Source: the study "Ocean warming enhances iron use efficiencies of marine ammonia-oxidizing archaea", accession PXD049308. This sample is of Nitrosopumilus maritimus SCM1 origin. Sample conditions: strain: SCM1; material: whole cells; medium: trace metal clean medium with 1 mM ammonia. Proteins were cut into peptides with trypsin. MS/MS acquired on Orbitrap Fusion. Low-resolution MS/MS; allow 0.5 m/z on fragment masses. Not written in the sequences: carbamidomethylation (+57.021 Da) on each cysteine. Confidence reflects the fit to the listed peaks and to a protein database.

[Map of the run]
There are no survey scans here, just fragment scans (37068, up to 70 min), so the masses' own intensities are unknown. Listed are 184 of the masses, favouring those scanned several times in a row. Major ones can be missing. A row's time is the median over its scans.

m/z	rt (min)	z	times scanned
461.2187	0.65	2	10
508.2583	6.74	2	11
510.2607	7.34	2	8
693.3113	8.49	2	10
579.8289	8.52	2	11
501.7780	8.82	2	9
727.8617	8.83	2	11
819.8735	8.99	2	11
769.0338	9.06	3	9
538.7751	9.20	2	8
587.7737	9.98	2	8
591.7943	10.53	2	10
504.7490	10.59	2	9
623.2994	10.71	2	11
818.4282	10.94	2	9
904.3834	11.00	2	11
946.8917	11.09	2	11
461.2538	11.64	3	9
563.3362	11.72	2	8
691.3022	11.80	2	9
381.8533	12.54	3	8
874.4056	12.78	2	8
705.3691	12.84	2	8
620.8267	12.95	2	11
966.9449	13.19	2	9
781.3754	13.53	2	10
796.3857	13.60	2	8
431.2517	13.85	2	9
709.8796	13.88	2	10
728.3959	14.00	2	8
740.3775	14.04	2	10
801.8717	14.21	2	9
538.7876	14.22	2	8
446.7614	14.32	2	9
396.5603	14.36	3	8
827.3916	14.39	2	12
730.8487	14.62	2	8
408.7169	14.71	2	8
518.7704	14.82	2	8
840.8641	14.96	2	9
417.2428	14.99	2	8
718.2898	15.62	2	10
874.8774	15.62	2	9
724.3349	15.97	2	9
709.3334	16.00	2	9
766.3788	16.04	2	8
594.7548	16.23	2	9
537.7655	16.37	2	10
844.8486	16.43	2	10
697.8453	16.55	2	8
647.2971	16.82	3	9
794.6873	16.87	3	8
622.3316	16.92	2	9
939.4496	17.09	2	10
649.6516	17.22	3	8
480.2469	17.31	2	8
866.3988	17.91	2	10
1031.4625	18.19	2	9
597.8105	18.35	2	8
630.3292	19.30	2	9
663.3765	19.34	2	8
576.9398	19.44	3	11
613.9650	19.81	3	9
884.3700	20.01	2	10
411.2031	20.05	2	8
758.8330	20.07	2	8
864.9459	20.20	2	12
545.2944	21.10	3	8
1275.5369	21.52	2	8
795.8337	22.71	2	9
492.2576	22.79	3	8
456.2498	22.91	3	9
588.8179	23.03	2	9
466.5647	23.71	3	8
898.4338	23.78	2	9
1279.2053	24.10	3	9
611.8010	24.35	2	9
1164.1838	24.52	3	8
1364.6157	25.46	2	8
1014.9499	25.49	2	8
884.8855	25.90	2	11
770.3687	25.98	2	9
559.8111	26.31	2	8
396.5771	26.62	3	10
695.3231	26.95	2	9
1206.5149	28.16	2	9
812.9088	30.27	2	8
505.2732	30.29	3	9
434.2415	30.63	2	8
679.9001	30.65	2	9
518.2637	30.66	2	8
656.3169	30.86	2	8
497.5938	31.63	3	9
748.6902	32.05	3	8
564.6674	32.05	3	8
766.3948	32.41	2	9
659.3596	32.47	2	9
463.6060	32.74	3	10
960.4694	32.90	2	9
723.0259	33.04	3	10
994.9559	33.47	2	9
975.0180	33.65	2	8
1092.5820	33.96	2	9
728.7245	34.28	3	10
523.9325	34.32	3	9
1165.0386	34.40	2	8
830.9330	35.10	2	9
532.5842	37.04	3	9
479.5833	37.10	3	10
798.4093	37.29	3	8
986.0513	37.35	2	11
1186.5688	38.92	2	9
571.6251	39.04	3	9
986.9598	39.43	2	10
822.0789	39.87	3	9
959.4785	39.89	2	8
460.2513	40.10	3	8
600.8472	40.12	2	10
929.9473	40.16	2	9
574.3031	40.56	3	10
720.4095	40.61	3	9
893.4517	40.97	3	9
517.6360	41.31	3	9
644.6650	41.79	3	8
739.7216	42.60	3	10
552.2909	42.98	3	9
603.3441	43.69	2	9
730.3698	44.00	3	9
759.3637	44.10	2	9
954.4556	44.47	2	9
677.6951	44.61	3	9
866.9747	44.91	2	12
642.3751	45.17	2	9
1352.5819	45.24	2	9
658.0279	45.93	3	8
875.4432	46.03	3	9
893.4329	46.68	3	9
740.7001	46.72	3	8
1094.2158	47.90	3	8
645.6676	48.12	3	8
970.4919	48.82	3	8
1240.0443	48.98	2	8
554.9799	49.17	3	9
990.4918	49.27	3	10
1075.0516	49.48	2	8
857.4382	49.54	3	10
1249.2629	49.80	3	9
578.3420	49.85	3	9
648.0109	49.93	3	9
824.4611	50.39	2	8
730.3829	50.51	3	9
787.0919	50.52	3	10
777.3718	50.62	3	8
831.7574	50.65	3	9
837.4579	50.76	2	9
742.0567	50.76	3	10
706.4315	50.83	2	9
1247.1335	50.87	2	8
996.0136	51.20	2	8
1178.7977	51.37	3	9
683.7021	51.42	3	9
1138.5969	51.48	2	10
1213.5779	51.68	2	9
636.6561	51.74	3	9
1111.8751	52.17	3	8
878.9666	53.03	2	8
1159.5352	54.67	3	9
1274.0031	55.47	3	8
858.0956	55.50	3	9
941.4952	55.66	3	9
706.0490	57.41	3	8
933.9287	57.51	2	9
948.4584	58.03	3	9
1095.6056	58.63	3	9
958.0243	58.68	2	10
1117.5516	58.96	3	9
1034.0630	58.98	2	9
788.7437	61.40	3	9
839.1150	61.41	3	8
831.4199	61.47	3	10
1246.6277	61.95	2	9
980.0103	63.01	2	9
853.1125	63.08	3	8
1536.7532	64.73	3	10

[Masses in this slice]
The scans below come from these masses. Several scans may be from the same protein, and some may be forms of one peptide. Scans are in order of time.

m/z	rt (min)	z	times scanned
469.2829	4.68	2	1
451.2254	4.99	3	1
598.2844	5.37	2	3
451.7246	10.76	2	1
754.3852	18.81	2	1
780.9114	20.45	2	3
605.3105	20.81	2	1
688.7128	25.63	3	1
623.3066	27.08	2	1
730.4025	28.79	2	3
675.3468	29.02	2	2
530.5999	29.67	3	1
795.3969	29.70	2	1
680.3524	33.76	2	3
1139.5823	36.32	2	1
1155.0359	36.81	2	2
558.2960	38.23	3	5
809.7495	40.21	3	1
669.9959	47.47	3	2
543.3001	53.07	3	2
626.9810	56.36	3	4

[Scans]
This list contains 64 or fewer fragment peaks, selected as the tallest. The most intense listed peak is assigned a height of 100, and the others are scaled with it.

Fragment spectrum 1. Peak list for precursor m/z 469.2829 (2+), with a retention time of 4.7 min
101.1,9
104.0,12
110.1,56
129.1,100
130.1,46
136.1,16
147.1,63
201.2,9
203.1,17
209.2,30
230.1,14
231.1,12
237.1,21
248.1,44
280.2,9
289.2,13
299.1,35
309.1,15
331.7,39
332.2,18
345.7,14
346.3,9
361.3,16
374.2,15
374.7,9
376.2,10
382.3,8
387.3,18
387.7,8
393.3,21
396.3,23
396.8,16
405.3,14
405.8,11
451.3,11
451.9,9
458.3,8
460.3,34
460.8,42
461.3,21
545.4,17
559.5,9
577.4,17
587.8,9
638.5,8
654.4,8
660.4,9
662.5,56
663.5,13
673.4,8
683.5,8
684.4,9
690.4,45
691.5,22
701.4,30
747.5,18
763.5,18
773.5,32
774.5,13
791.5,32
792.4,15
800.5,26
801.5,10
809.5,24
Peak labels:
  129.1 y1-H2O
  147.1 y1
  209.2 a2
  230.1 y2-H2O
  237.1 b2
  248.1 y2
  361.3 y3
  376.2 b3-NH3
  393.3 b3
  460.3 prec-H2O++
  545.4 y5
  577.4 b5
  673.4 b6-NH3
  683.5 y6-H2O
  684.4 y6-NH3
  690.4 b6
  691.5 b6 isotope
  701.4 y6
  791.5 b7
  792.4 b7 isotope
  800.5 y7
  801.5 y7 isotope
Matches:
1) HVRPSITK, 0.99

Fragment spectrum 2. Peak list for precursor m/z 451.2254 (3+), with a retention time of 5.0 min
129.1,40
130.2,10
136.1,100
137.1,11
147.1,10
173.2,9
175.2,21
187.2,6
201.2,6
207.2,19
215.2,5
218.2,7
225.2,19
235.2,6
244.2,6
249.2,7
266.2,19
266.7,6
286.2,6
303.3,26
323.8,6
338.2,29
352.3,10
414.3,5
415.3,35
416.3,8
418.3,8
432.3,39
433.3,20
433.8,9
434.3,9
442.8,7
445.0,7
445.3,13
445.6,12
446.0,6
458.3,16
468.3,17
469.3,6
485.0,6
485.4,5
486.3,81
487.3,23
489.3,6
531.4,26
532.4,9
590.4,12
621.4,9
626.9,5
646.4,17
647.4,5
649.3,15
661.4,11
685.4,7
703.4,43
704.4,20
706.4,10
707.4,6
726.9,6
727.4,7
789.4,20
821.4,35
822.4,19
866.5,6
Peak labels:
  129.1 a1
  136.1 imm(Y)
  175.2 y1
  266.2 y4++
  303.3 y2
  323.8 y5++
  352.3 y6++
  414.3 y3-H2O
  415.3 b3
  416.3 b3 isotope
  432.3 y3
  433.8 y7++
  445.3 prec-H2O+++
  458.3 a4
  468.3 b4-H2O
  486.3 b4
  487.3 b4 isotope
  531.4 y4
  532.4 y4 isotope
  646.4 y5
  647.4 y5 isotope
  649.3 b5
  685.4 y6-H2O
  703.4 y6
  704.4 y6 isotope
  706.4 b6
  821.4 b7
  822.4 b7 isotope
  866.5 y7
Matches:
1) REEAYGDVEKR, 0.99

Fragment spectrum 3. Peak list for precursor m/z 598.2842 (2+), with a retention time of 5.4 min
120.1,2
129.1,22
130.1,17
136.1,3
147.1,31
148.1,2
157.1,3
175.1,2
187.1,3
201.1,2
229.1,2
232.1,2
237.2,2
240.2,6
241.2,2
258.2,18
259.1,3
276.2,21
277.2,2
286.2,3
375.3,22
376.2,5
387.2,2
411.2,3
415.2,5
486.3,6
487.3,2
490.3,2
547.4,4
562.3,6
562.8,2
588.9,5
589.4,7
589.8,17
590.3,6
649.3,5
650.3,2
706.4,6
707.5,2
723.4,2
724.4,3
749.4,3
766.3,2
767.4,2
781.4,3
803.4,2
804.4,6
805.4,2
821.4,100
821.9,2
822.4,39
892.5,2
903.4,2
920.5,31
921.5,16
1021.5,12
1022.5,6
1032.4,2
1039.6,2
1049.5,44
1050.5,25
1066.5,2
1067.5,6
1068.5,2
Compared with scan 2, the neutral mass is about 156.10 Da lighter. The peaks in common include scan 2's b3, b4, b5, b6 and b7. Shifted by that mass: scan 2's y2 to 147.1 (y1 here), y3 to 276.2 (y2 here), y4 to 375.3 (y3 here), y5 to 490.3 (y4 here), y6 to 547.4 (y5 here).
Peak labels:
  129.1 a1 or y1-H2O
  136.1 imm(Y)
  147.1 y1
  258.2 a2 or y2-H2O
  276.2 y2
  286.2 b2
  375.3 y3
  376.2 y3 isotope
  415.2 b3
  486.3 b4
  487.3 b4 isotope
  490.3 y4
  547.4 y5
  589.4 prec-H2O++
  649.3 b5
  650.3 b5 isotope
  706.4 b6
  707.5 b6 isotope
  781.4 y7
  803.4 b7-H2O
  804.4 b7-NH3
  805.4 b7-NH3 isotope
  821.4 b7
  903.4 b8-NH3
  920.5 b8
  921.5 b8 isotope
  1021.5 y9-H2O or a9
  1032.4 b9-NH3
  1049.5 b9
  1050.5 b9 isotope
Matches:
1) REEAYGDVEK, 0.99

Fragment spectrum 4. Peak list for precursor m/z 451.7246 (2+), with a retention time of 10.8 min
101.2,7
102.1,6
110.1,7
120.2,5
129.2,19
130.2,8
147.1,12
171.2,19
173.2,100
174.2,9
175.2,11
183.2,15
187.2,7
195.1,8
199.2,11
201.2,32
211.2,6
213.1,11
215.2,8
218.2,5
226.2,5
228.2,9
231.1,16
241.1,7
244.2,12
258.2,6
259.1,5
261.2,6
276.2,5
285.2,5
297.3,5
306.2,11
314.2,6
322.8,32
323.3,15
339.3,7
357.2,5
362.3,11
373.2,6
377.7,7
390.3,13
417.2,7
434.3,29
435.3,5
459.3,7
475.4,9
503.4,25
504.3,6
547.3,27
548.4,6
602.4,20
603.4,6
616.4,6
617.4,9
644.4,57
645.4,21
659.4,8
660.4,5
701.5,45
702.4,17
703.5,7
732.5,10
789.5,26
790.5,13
Peak labels:
  175.2 y1
  231.1 a2
  241.1 b2-H2O
  259.1 b2
  306.2 y2
  322.8 y5++
  417.2 y3-NH3
  434.3 y3
  435.3 y3 isotope
  547.3 y4
  548.4 y4 isotope
  644.4 y5
  645.4 y5 isotope
Matches:
1) EEPLQMR, 0.99

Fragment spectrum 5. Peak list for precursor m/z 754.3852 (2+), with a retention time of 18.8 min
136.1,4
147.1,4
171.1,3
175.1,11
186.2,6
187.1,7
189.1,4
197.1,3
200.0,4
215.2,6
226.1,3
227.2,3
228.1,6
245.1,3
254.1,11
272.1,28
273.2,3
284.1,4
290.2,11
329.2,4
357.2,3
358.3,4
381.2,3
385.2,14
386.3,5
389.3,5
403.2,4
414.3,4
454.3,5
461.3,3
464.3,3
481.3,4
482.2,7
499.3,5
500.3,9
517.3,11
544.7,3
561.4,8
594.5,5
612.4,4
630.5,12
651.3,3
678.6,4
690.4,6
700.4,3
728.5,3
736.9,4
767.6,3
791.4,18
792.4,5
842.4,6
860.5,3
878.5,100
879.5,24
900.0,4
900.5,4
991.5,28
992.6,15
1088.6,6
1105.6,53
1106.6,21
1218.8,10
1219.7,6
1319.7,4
Peak labels:
  171.1 b2-H2O
  175.1 y1
  189.1 b2
  272.1 b3-H2O or y2-H2O
  290.2 b3 or y2
  385.2 b4-H2O
  389.3 y3
  403.2 b4
  499.3 b5-H2O
  500.3 b5-NH3
  517.3 b5
  561.4 y5
  612.4 b6-H2O
  630.5 b6
  690.4 y6
  700.4 b7-NH3
  791.4 y7
  792.4 y7 isotope
  860.5 y8-H2O
  878.5 y8
  879.5 y8 isotope
  991.5 y9
  992.6 y9 isotope
  1088.6 y10-NH3
  1105.6 y10
  1106.6 y10 isotope
  1218.8 y11 or b12
  1319.7 y12
Matches:
1) STTLNISTETAVDR, 0.99

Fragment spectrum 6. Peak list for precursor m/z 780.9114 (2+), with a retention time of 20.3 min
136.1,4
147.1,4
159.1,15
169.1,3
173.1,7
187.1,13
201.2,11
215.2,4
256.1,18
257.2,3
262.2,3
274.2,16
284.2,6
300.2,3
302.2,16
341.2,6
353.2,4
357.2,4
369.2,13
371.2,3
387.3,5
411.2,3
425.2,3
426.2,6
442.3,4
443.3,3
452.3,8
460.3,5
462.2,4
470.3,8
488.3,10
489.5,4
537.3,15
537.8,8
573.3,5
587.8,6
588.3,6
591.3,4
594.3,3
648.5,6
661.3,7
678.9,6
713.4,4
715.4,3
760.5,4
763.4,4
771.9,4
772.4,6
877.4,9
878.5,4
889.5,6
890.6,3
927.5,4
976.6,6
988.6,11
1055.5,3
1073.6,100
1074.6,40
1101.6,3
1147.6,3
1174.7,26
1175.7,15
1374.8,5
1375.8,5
Peak labels:
  147.1 y1
  159.1 a2
  169.1 b2-H2O
  187.1 b2
  256.1 b3-H2O
  262.2 y2
  274.2 b3
  369.2 b4-H2O
  387.3 b4
  460.3 a5
  462.2 y4
  470.3 b5-H2O
  488.3 b5
  489.5 b5 isotope
  537.3 y10++
  587.8 y11++
  648.5 y6
  763.4 y7
  877.4 y8
  878.5 y8 isotope
  976.6 y9
  1055.5 y10-H2O
  1073.6 y10
  1074.6 y10 isotope
  1174.7 y11
  1175.7 y11 isotope
  1374.8 y13
Matches:
1) SVSLTPVNDSVTVDK, 0.99

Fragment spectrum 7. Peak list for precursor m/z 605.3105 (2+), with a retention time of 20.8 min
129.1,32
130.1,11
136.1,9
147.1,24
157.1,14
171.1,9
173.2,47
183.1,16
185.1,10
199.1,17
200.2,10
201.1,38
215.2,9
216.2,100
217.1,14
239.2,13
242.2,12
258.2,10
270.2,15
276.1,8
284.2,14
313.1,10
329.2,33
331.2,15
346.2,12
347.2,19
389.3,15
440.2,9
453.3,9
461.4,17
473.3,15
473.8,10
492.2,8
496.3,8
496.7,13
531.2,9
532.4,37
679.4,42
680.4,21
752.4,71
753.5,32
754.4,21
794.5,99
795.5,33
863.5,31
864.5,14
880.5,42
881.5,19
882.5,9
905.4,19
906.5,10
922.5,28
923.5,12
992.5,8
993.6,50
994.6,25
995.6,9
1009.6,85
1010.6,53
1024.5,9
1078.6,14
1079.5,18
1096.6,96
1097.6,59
Peak labels:
  129.1 y1-H2O
  147.1 y1
  173.2 a2
  183.1 b2-H2O
  201.1 b2
  242.2 y2-H2O
  270.2 b3-H2O
  347.2 y3
  461.4 y4
  531.2 b5
  532.4 y5
  679.4 y6
  680.4 y6 isotope
  794.5 y7
  795.5 y7 isotope
  863.5 b8
  864.5 b8 isotope
  905.4 y8-NH3
  906.5 y8-NH3 isotope
  922.5 y8
  923.5 y8 isotope
  992.5 y9-NH3
  1009.6 y9
  1010.6 y9 isotope
  1078.6 y10-H2O
  1079.5 y10-NH3
  1096.6 y10
  1097.6 y10 isotope
Matches:
1) ISSQDFANSLK, 0.99

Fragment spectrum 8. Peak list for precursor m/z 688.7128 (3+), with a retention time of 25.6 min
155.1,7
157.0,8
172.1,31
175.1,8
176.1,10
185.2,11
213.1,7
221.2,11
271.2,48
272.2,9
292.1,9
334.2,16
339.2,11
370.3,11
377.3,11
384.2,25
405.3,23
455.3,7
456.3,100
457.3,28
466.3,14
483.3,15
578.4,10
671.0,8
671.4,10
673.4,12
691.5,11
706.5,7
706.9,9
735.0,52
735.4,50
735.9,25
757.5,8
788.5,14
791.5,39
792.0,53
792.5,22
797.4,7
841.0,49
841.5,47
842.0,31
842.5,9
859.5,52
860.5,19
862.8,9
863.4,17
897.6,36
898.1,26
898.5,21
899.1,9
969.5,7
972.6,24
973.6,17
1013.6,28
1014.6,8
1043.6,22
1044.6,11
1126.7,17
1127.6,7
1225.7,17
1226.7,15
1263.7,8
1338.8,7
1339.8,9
Peak labels:
  155.1 b2-NH3
  172.1 b2
  175.1 y1
  271.2 b3
  384.2 b4
  455.3 a5
  456.3 y4
  457.3 y4 isotope
  466.3 b5-NH3
  483.3 b5
  578.4 b6-H2O
  671.0 y12++
  735.0 y14++
  757.5 y7
  791.5 y15++
  797.4 a9
  841.0 y16++
  897.6 y17++
  969.5 y9
Matches:
1) GNVIVLGATNRPDSVDPALR, 0.99

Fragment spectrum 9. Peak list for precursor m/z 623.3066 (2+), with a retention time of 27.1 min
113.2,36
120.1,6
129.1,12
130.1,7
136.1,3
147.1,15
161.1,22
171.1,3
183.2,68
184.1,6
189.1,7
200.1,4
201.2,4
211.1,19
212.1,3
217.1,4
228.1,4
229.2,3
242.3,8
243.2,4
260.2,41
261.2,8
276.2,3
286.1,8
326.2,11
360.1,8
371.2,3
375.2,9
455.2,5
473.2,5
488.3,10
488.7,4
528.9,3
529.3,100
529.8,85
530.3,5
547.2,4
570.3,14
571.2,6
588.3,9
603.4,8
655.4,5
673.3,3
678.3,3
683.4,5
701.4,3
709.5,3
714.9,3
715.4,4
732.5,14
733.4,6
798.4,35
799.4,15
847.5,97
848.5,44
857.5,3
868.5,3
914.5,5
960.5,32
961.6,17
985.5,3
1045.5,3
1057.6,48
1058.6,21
Peak labels:
  129.1 y1-H2O
  147.1 y1
  161.1 a2
  171.1 b2-H2O
  189.1 b2
  242.3 y2-H2O
  260.2 y2
  286.1 b3
  371.2 a4
  375.2 y3
  488.3 y4
  529.3 y9++
  603.4 y5
  715.4 y6-NH3
  732.5 y6
  733.4 y6 isotope
  847.5 y7
  848.5 y7 isotope
  960.5 y8
  961.6 y8 isotope
  1057.6 y9
  1058.6 y9 isotope
Matches:
1) GMPIDEDIDLK, 0.99

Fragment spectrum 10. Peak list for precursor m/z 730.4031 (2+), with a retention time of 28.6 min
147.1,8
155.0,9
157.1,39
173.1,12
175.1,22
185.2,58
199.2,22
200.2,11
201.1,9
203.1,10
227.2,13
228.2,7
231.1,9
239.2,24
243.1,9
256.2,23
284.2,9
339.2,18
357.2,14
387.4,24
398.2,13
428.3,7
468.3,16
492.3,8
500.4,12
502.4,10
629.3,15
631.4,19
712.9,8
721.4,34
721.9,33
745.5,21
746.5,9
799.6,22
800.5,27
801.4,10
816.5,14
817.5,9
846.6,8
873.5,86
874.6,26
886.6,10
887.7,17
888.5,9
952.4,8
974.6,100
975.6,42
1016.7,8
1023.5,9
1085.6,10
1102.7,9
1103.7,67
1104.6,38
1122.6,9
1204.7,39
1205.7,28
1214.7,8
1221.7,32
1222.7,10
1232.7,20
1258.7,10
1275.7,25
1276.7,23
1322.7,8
Peak labels:
  157.1 a2 or y1-H2O
  175.1 y1
  185.2 b2
  256.2 b3
  339.2 b4-H2O
  357.2 b4
  387.4 y3
  468.3 b5-H2O
  500.4 y4
  631.4 y5
  721.4 prec-H2O++
  745.5 y6
  746.5 y6 isotope
  816.5 y7
  873.5 y8
  874.6 y8 isotope
  974.6 y9
  975.6 y9 isotope
  1085.6 y10-H2O
  1103.7 y10
  1104.6 y10 isotope
  1204.7 y11
  1205.7 y11 isotope
  1258.7 y12-NH3
  1275.7 y12
  1276.7 y12 isotope
Matches:
1) ALATETGANMILVR, 0.99

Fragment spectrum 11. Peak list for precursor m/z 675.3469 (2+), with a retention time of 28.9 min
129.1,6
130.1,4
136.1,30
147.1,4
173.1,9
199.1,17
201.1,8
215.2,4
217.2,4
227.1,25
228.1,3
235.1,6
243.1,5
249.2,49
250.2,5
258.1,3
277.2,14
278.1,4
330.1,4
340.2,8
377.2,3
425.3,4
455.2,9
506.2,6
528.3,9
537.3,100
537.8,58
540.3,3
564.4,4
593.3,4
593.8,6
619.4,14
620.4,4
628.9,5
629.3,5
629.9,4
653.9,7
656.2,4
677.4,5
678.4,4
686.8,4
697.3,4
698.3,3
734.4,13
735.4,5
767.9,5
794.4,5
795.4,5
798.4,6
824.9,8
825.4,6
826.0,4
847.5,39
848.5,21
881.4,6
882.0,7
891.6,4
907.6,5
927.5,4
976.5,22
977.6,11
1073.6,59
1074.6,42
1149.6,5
Peak labels:
  129.1 y1-H2O
  147.1 y1
  249.2 a2
  258.1 y2-H2O
  277.2 b2
  377.2 y3
  506.2 y4
  528.3 y9-H2O++
  537.3 y9++
  593.8 y10++
  619.4 y5
  620.4 y5 isotope
  734.4 y6
  735.4 y6 isotope
  847.5 y7
  848.5 y7 isotope
  976.5 y8
  977.6 y8 isotope
  1073.6 y9
Matches:
1) YLPEIDLETEK, 0.99

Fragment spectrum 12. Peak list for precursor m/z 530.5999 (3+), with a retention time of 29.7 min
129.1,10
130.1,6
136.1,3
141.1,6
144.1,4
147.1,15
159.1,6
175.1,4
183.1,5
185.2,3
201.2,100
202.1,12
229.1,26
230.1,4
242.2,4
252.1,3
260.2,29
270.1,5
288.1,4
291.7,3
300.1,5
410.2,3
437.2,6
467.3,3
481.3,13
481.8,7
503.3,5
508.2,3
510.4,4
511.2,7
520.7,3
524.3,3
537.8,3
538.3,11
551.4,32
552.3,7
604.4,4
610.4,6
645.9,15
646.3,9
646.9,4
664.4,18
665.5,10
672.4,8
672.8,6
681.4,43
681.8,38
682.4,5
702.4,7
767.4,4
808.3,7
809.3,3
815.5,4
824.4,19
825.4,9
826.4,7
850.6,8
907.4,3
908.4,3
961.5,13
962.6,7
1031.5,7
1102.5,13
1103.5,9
Peak labels:
  129.1 y1-H2O
  136.1 imm(Y)
  147.1 y1
  201.2 a2
  229.1 b2
  242.2 y2-H2O
  260.2 y2
  300.1 b3
  481.3 y9++
  503.3 y5
  538.3 y10++
  604.4 y6
  645.9 y12++
  681.4 y13++
  767.4 y7
  824.4 y8
  825.4 y8 isotope
  961.5 y9
  962.6 y9 isotope
Matches:
1) DLASELHGYTGADIK, 0.99

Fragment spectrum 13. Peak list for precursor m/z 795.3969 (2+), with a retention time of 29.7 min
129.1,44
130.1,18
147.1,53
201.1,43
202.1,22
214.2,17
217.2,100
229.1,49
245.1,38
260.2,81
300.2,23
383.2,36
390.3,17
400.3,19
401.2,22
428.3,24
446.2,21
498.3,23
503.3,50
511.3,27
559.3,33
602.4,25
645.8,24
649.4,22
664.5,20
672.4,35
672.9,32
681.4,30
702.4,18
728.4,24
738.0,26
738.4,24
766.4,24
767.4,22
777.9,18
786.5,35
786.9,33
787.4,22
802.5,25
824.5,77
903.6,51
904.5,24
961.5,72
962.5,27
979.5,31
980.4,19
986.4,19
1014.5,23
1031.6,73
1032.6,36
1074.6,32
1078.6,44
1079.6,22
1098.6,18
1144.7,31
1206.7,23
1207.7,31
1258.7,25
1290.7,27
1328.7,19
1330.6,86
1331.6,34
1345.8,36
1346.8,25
Same neutral mass as scan 12, at another charge and at about the same time. Recurring here: scan 12's y1, y2, y5, y7, y8, y9, y12++ and y13++.
Peak labels:
  129.1 y1-H2O
  147.1 y1
  201.1 a2
  229.1 b2
  260.2 y2
  300.2 b3
  428.3 y4-H2O
  446.2 y4
  498.3 b5-H2O
  503.3 y5
  602.4 y11++
  645.8 y12++
  681.4 y13++
  738.0 y14++
  766.4 b7
  767.4 y7
  786.5 prec-H2O++
  824.5 y8
  961.5 y9
  962.5 y9 isotope
  986.4 b9
  1074.6 y10
  1144.7 b11
  1290.7 y12
  1330.6 b13
  1331.6 b13 isotope
Matches:
1) DLASELHGYTGADIK, 0.99

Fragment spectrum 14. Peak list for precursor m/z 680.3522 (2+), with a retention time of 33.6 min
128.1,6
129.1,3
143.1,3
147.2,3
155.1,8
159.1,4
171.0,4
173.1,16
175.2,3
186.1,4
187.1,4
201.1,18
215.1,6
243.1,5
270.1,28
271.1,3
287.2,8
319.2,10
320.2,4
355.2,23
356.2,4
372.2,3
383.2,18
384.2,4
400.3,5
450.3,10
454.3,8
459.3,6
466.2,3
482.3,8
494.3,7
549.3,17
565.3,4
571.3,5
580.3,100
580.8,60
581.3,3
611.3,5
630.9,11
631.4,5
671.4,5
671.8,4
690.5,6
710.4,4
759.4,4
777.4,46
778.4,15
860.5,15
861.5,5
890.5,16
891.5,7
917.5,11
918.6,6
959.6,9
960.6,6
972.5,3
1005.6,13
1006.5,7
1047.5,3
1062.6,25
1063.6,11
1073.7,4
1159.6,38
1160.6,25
Peak labels:
  173.1 a2
  175.2 y1
  201.1 b2
  270.1 a3
  319.2 y3
  355.2 b4
  356.2 b4 isotope
  450.3 y4
  549.3 y5
  565.3 b6-H2O
  580.3 y11++
  630.9 y12++
  671.4 prec-H2O++
  759.4 y7-H2O
  777.4 y7
  778.4 y7 isotope
  890.5 y8
  891.5 y8 isotope
  1005.6 y9
  1006.5 y9 isotope
  1062.6 y10
  1063.6 y10 isotope
  1159.6 y11
  1160.6 y11 isotope
Matches:
1) VTPGDIVEVMGSR, 0.99

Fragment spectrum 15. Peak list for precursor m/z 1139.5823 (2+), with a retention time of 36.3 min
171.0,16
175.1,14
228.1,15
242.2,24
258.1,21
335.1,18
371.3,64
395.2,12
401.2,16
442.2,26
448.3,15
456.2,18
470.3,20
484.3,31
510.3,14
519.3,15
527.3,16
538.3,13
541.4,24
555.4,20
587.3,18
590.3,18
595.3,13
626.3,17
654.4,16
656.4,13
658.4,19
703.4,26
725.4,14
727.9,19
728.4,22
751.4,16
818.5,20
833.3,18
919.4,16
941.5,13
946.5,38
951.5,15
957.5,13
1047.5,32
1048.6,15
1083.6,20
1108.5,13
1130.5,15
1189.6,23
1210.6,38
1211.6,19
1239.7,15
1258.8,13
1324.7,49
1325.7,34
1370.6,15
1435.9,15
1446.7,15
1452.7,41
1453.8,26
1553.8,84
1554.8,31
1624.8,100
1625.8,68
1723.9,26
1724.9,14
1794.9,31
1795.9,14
Peak labels:
  175.1 y1
  242.2 b2
  335.1 y2
  371.3 b3
  448.3 y3
  456.2 a4
  484.3 b4
  519.3 y4
  527.3 a5
  538.3 b5-NH3
  555.4 b5
  590.3 y5
  654.4 b6
  703.4 y6
  725.4 b7
  818.5 y7
  946.5 y9
  1047.5 y10
  1048.6 y10 isotope
  1130.5 prec-H2O++
  1210.6 y11
  1211.6 y11 isotope
  1324.7 y12
  1325.7 y12 isotope
  1452.7 y13
  1453.8 y13 isotope
  1553.8 y14
  1554.8 y14 isotope
  1624.8 y15
  1625.8 y15 isotope
  1723.9 y16
  1724.9 y16 isotope
  1794.9 y17
  1795.9 y17 isotope
Matches:
1) LQEIAVATQNYTGADLAALCR, 0.99

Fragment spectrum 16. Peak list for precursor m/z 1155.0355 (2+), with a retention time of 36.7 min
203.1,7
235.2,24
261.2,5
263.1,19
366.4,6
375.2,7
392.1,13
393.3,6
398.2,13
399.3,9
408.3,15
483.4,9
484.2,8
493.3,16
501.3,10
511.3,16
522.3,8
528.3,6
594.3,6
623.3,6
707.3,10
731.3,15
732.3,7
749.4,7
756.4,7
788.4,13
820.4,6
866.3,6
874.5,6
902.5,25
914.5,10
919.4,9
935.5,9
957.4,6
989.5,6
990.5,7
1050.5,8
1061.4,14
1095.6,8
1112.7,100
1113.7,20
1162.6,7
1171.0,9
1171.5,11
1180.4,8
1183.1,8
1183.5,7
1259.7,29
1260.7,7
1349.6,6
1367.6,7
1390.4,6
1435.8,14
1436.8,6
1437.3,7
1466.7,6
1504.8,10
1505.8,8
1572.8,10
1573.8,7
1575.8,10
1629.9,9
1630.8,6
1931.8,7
Peak labels:
  203.1 a2
  261.2 y2
  375.2 y3-NH3
  392.1 y3
  731.3 y6
  732.3 y6 isotope
  788.4 y7
  902.5 y8
  919.4 b9
  1050.5 b10
  1095.6 y10-NH3
  1112.7 y10
  1113.7 y10 isotope
  1180.4 b11-NH3
  1259.7 y11
  1260.7 y11 isotope
  1504.8 y13
  1505.8 y13 isotope
  1575.8 y14
Matches:
1) VMASESEANMFPINGPEIMNK, 0.99

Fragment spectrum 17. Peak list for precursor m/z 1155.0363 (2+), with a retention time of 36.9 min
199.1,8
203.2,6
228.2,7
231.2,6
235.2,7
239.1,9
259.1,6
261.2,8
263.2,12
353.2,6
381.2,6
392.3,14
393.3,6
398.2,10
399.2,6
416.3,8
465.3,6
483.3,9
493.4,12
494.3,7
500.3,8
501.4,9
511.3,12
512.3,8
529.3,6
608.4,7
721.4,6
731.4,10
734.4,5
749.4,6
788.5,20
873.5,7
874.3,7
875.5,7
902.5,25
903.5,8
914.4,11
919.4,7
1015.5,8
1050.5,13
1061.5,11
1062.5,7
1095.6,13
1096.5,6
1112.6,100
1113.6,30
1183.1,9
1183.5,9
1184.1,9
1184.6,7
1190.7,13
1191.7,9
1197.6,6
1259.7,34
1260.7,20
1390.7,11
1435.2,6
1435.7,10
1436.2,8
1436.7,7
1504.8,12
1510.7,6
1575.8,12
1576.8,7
Same precursor as scan 16 and at about the same time. Shared peaks include scan 16's y3, y6, y7, y8, y10, y11, y13 and y14.
Peak labels:
  203.2 a2
  231.2 b2
  261.2 y2
  392.3 y3
  500.3 b5-H2O
  731.4 y6
  734.4 b7
  788.5 y7
  902.5 y8
  903.5 y8 isotope
  919.4 b9
  1015.5 y9
  1050.5 b10
  1095.6 y10-NH3
  1096.5 y10-NH3 isotope
  1112.6 y10
  1113.6 y10 isotope
  1197.6 b11
  1259.7 y11
  1260.7 y11 isotope
  1390.7 y12
  1504.8 y13
  1575.8 y14
  1576.8 y14 isotope
Matches:
1) VMASESEANMFPINGPEIMNK, 0.99

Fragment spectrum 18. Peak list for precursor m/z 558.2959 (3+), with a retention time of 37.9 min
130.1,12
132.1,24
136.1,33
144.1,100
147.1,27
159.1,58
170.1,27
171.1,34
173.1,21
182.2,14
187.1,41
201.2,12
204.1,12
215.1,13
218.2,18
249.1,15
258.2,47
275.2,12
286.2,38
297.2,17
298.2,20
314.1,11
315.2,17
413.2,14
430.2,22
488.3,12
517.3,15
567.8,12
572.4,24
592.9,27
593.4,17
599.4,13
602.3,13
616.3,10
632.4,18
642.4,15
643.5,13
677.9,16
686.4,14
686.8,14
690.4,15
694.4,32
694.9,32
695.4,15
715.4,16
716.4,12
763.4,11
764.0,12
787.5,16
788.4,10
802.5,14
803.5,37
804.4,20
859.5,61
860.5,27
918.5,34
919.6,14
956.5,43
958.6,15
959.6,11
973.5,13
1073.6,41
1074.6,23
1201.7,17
Peak labels:
  130.1 y1-NH3
  147.1 y1
  159.1 imm(W)
  258.2 a2
  275.2 y2
  286.2 b2
  430.2 y8++
  517.3 y4
  632.4 y5
  694.4 y12++
  715.4 b5
  764.0 b13++
  787.5 y13++
  802.5 y7
  859.5 y8
  860.5 y8 isotope
  958.6 y9
  959.6 y9 isotope
  1073.6 y10
  1074.6 y10 isotope
  1201.7 y11
Matches:
1) VWWQDVGGLDEIKK, 0.99

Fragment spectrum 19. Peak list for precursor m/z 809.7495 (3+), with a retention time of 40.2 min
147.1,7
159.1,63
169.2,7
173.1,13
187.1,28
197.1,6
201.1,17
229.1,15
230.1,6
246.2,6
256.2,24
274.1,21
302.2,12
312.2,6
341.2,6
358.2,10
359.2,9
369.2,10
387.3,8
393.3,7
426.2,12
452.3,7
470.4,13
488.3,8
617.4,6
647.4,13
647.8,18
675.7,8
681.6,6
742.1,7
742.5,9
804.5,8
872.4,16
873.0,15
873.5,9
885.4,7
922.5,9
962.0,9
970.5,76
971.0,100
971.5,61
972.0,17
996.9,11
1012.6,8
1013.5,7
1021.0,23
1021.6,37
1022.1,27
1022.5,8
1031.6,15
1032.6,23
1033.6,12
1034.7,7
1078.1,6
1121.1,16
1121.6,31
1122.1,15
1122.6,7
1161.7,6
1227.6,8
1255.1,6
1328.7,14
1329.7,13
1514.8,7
Against scan 6, the neutral mass is about 866.42 Da heavier. Shared peaks include scan 6's b2, b3, b4, b5 and y1. Moved by the same mass, divided by the ion's charge: that scan's y4 to 1328.7 (y11 here), y6 to 1514.8 (y13 here), y10++ to 970.5 (y17++ here), y11++ to 1021.0 (y18++ here).
Peak labels:
  147.1 y1
  159.1 a2
  169.2 b2-H2O
  187.1 b2
  197.1 y3++
  229.1 y2-NH3
  256.2 b3-H2O
  274.1 b3
  369.2 b4-H2O
  387.3 b4
  393.3 y3
  470.4 b5-H2O
  488.3 b5
  647.4 y17+++
  872.4 y15++
  885.4 y7
  970.5 y17++
  1021.0 y18++
  1121.1 y20++
  1161.7 y21-H2O++
  1227.6 y10
  1328.7 y11
  1329.7 y11 isotope
  1514.8 y13
Matches:
1) SVSLTPVNDSVTVDKEFTDFVK, 0.99

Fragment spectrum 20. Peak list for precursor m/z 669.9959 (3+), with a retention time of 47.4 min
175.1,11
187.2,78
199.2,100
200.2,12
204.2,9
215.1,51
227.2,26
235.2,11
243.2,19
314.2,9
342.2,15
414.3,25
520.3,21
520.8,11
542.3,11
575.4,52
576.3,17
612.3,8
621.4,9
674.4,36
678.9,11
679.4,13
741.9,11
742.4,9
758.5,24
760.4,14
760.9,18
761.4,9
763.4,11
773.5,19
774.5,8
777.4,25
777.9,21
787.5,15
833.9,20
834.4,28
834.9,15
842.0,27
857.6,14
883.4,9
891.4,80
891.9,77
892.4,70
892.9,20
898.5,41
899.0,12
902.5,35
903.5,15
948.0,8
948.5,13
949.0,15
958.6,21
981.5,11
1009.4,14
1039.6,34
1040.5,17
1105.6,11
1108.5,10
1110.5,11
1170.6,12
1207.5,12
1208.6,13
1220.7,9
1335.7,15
Peak labels:
  175.1 y1
  199.2 a2
  227.2 b2
  314.2 a3
  342.2 b3
  520.3 y9++
  575.4 y5
  576.3 y5 isotope
  621.4 y11++
  674.4 y6
  678.9 y12++
  760.4 y13++
  773.5 y7
  774.5 y7 isotope
  833.9 y14++
  891.4 y15++
  902.5 y8
  903.5 y8 isotope
  948.0 y16++
  1039.6 y9
  1040.5 y9 isotope
  1170.6 y10
Matches:
1) LIDFYDAMHEVVPTAMR, 0.99

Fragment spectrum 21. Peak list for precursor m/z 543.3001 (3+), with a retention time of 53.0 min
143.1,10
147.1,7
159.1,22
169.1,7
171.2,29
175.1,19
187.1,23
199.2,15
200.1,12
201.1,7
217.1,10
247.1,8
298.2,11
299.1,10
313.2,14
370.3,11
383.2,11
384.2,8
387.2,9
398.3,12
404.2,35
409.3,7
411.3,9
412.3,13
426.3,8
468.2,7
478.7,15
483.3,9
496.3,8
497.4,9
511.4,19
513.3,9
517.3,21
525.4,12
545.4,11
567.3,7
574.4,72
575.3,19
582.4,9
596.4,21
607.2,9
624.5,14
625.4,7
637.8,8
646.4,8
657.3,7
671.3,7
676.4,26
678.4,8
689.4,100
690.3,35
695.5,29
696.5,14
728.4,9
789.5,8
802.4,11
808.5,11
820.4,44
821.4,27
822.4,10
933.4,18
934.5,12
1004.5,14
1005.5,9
Peak labels:
  171.2 a2
  175.1 y1
  199.2 b2
  370.3 a4
  387.2 y3-NH3
  398.3 b4
  404.2 y3
  511.4 b5
  517.3 y4
  574.4 y5
  575.3 y5 isotope
  596.4 a6
  624.5 b6
  625.4 b6 isotope
  689.4 y6
  690.3 y6 isotope
  695.5 b7
  696.5 b7 isotope
  802.4 y7-H2O
  808.5 b8
  820.4 y7
  821.4 y7 isotope
  933.4 y8
  934.5 y8 isotope
  1004.5 y9
  1005.5 y9 isotope
Matches:
1) VVAQLLALMDGLNDR, 0.99

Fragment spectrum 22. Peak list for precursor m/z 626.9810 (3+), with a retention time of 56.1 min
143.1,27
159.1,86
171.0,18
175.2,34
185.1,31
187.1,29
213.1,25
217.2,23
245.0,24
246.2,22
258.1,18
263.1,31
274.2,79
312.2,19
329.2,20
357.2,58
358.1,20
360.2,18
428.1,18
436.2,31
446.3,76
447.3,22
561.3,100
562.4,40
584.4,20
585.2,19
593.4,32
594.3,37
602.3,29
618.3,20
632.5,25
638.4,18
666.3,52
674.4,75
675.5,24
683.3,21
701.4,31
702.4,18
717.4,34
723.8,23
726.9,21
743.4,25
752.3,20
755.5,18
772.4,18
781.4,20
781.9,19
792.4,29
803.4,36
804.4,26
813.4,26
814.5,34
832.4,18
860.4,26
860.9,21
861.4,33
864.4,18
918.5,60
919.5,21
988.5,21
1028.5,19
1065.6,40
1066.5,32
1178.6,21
Peak labels:
  159.1 b2
  175.2 y1
  246.2 y2 or b3
  446.3 y4
  447.3 y4 isotope
  561.3 y5
  562.4 y5 isotope
  584.4 b6-H2O
  594.3 b11-H2O++
  602.3 b6
  674.4 y6
  675.5 y6 isotope
  683.3 b7-H2O
  701.4 b7
  702.4 b7 isotope
  717.4 b13++
  803.4 y7
  814.5 b8
  861.4 y15++
  918.5 y8
  919.5 y8 isotope
  1065.6 y9
  1066.5 y9 isotope
  1178.6 y10
Matches:
1) ASSPCVVIFDELDSLAR, 0.99

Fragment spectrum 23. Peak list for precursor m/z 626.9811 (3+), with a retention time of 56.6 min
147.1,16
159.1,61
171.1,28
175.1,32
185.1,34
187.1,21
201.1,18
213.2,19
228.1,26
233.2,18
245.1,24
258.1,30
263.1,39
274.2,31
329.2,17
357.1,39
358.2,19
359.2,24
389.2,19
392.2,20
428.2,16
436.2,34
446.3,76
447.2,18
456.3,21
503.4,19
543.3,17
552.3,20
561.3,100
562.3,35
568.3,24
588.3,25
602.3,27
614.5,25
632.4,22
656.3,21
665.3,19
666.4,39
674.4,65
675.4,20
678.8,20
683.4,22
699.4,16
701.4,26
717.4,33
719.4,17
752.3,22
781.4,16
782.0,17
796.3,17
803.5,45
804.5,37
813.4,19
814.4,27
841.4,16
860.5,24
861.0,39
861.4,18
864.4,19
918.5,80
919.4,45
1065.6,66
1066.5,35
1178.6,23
Same precursor as scan 22. Shared peaks include scan 22's y4, y5, y6, y7, y8, y9, y10 and y15++.
Peak labels:
  159.1 b2
  175.1 y1
  228.1 b3-H2O or y2-H2O
  359.2 y3
  446.3 y4
  447.2 y4 isotope
  503.4 b5
  561.3 y5
  562.3 y5 isotope
  602.3 b6
  674.4 y6
  675.4 y6 isotope
  683.4 b7-H2O
  701.4 b7
  717.4 b13++
  803.5 y7
  814.4 b8
  861.0 y15++
  918.5 y8
  919.4 y8 isotope
  1065.6 y9
  1066.5 y9 isotope
  1178.6 y10
Matches:
1) ASSPCVVIFDELDSLAR, 0.99

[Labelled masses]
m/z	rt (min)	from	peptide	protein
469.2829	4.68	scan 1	HVRPSITK	AAA family ATPase, CDC48 subfamily (A9A5W4)
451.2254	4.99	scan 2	REEAYGDVEKR	AAA family ATPase, CDC48 subfamily (A9A5W4)
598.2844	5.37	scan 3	REEAYGDVEK	AAA family ATPase, CDC48 subfamily (A9A5W4)
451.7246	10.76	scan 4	EEPLQMR	AAA family ATPase, CDC48 subfamily (A9A5W4)
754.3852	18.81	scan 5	STTLNISTETAVDR	AAA family ATPase, CDC48 subfamily (A9A5W4)
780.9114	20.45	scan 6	SVSLTPVNDSVTVDK	AAA family ATPase, CDC48 subfamily (A9A5W4)
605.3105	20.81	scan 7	ISSQDFANSLK	AAA family ATPase, CDC48 subfamily (A9A5W4)
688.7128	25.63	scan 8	GNVIVLGATNRPDSVDPALR	AAA family ATPase, CDC48 subfamily (A9A5W4)
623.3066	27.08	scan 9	GMPIDEDIDLK	AAA family ATPase, CDC48 subfamily (A9A5W4)
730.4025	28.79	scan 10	ALATETGANMILVR	AAA family ATPase, CDC48 subfamily (A9A5W4)
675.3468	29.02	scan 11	YLPEIDLETEK	AAA family ATPase, CDC48 subfamily (A9A5W4)
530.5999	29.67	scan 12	DLASELHGYTGADIK	AAA family ATPase, CDC48 subfamily (A9A5W4)
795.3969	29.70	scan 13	DLASELHGYTGADIK	AAA family ATPase, CDC48 subfamily (A9A5W4)
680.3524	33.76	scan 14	VTPGDIVEVMGSR	AAA family ATPase, CDC48 subfamily (A9A5W4)
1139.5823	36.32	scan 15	LQEIAVATQNYTGADLAALCR	AAA family ATPase, CDC48 subfamily (A9A5W4)
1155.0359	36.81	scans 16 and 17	VMASESEANMFPINGPEIMNK	AAA family ATPase, CDC48 subfamily (A9A5W4)
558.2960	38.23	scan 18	VWWQDVGGLDEIKK	AAA family ATPase, CDC48 subfamily (A9A5W4)
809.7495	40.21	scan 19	SVSLTPVNDSVTVDKEFTDFVK	AAA family ATPase, CDC48 subfamily (A9A5W4)
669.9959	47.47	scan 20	LIDFYDAMHEVVPTAMR	AAA family ATPase, CDC48 subfamily (A9A5W4)
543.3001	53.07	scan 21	VVAQLLALMDGLNDR	AAA family ATPase, CDC48 subfamily (A9A5W4)
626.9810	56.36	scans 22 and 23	ASSPCVVIFDELDSLAR	AAA family ATPase, CDC48 subfamily (A9A5W4)

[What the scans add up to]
- Scans 1, 2, 3, 4, 5, 6, 7, 8, 9, 10, 11, 12, 13, 14, 15, 16, 17, 18, 19, 20, 21, 22 and 23: 20 peptides of AAA family ATPase, CDC48 subfamily (Nmar_1223, A9A5W4). These scans cover residues 4-10, 36-48, 97-118, 159-172, 232-252, 288-333, 362-387, 401-411, 424-440, 449-462, 505-518, 543-559, 642-662 and 676-694 of its 721 residues.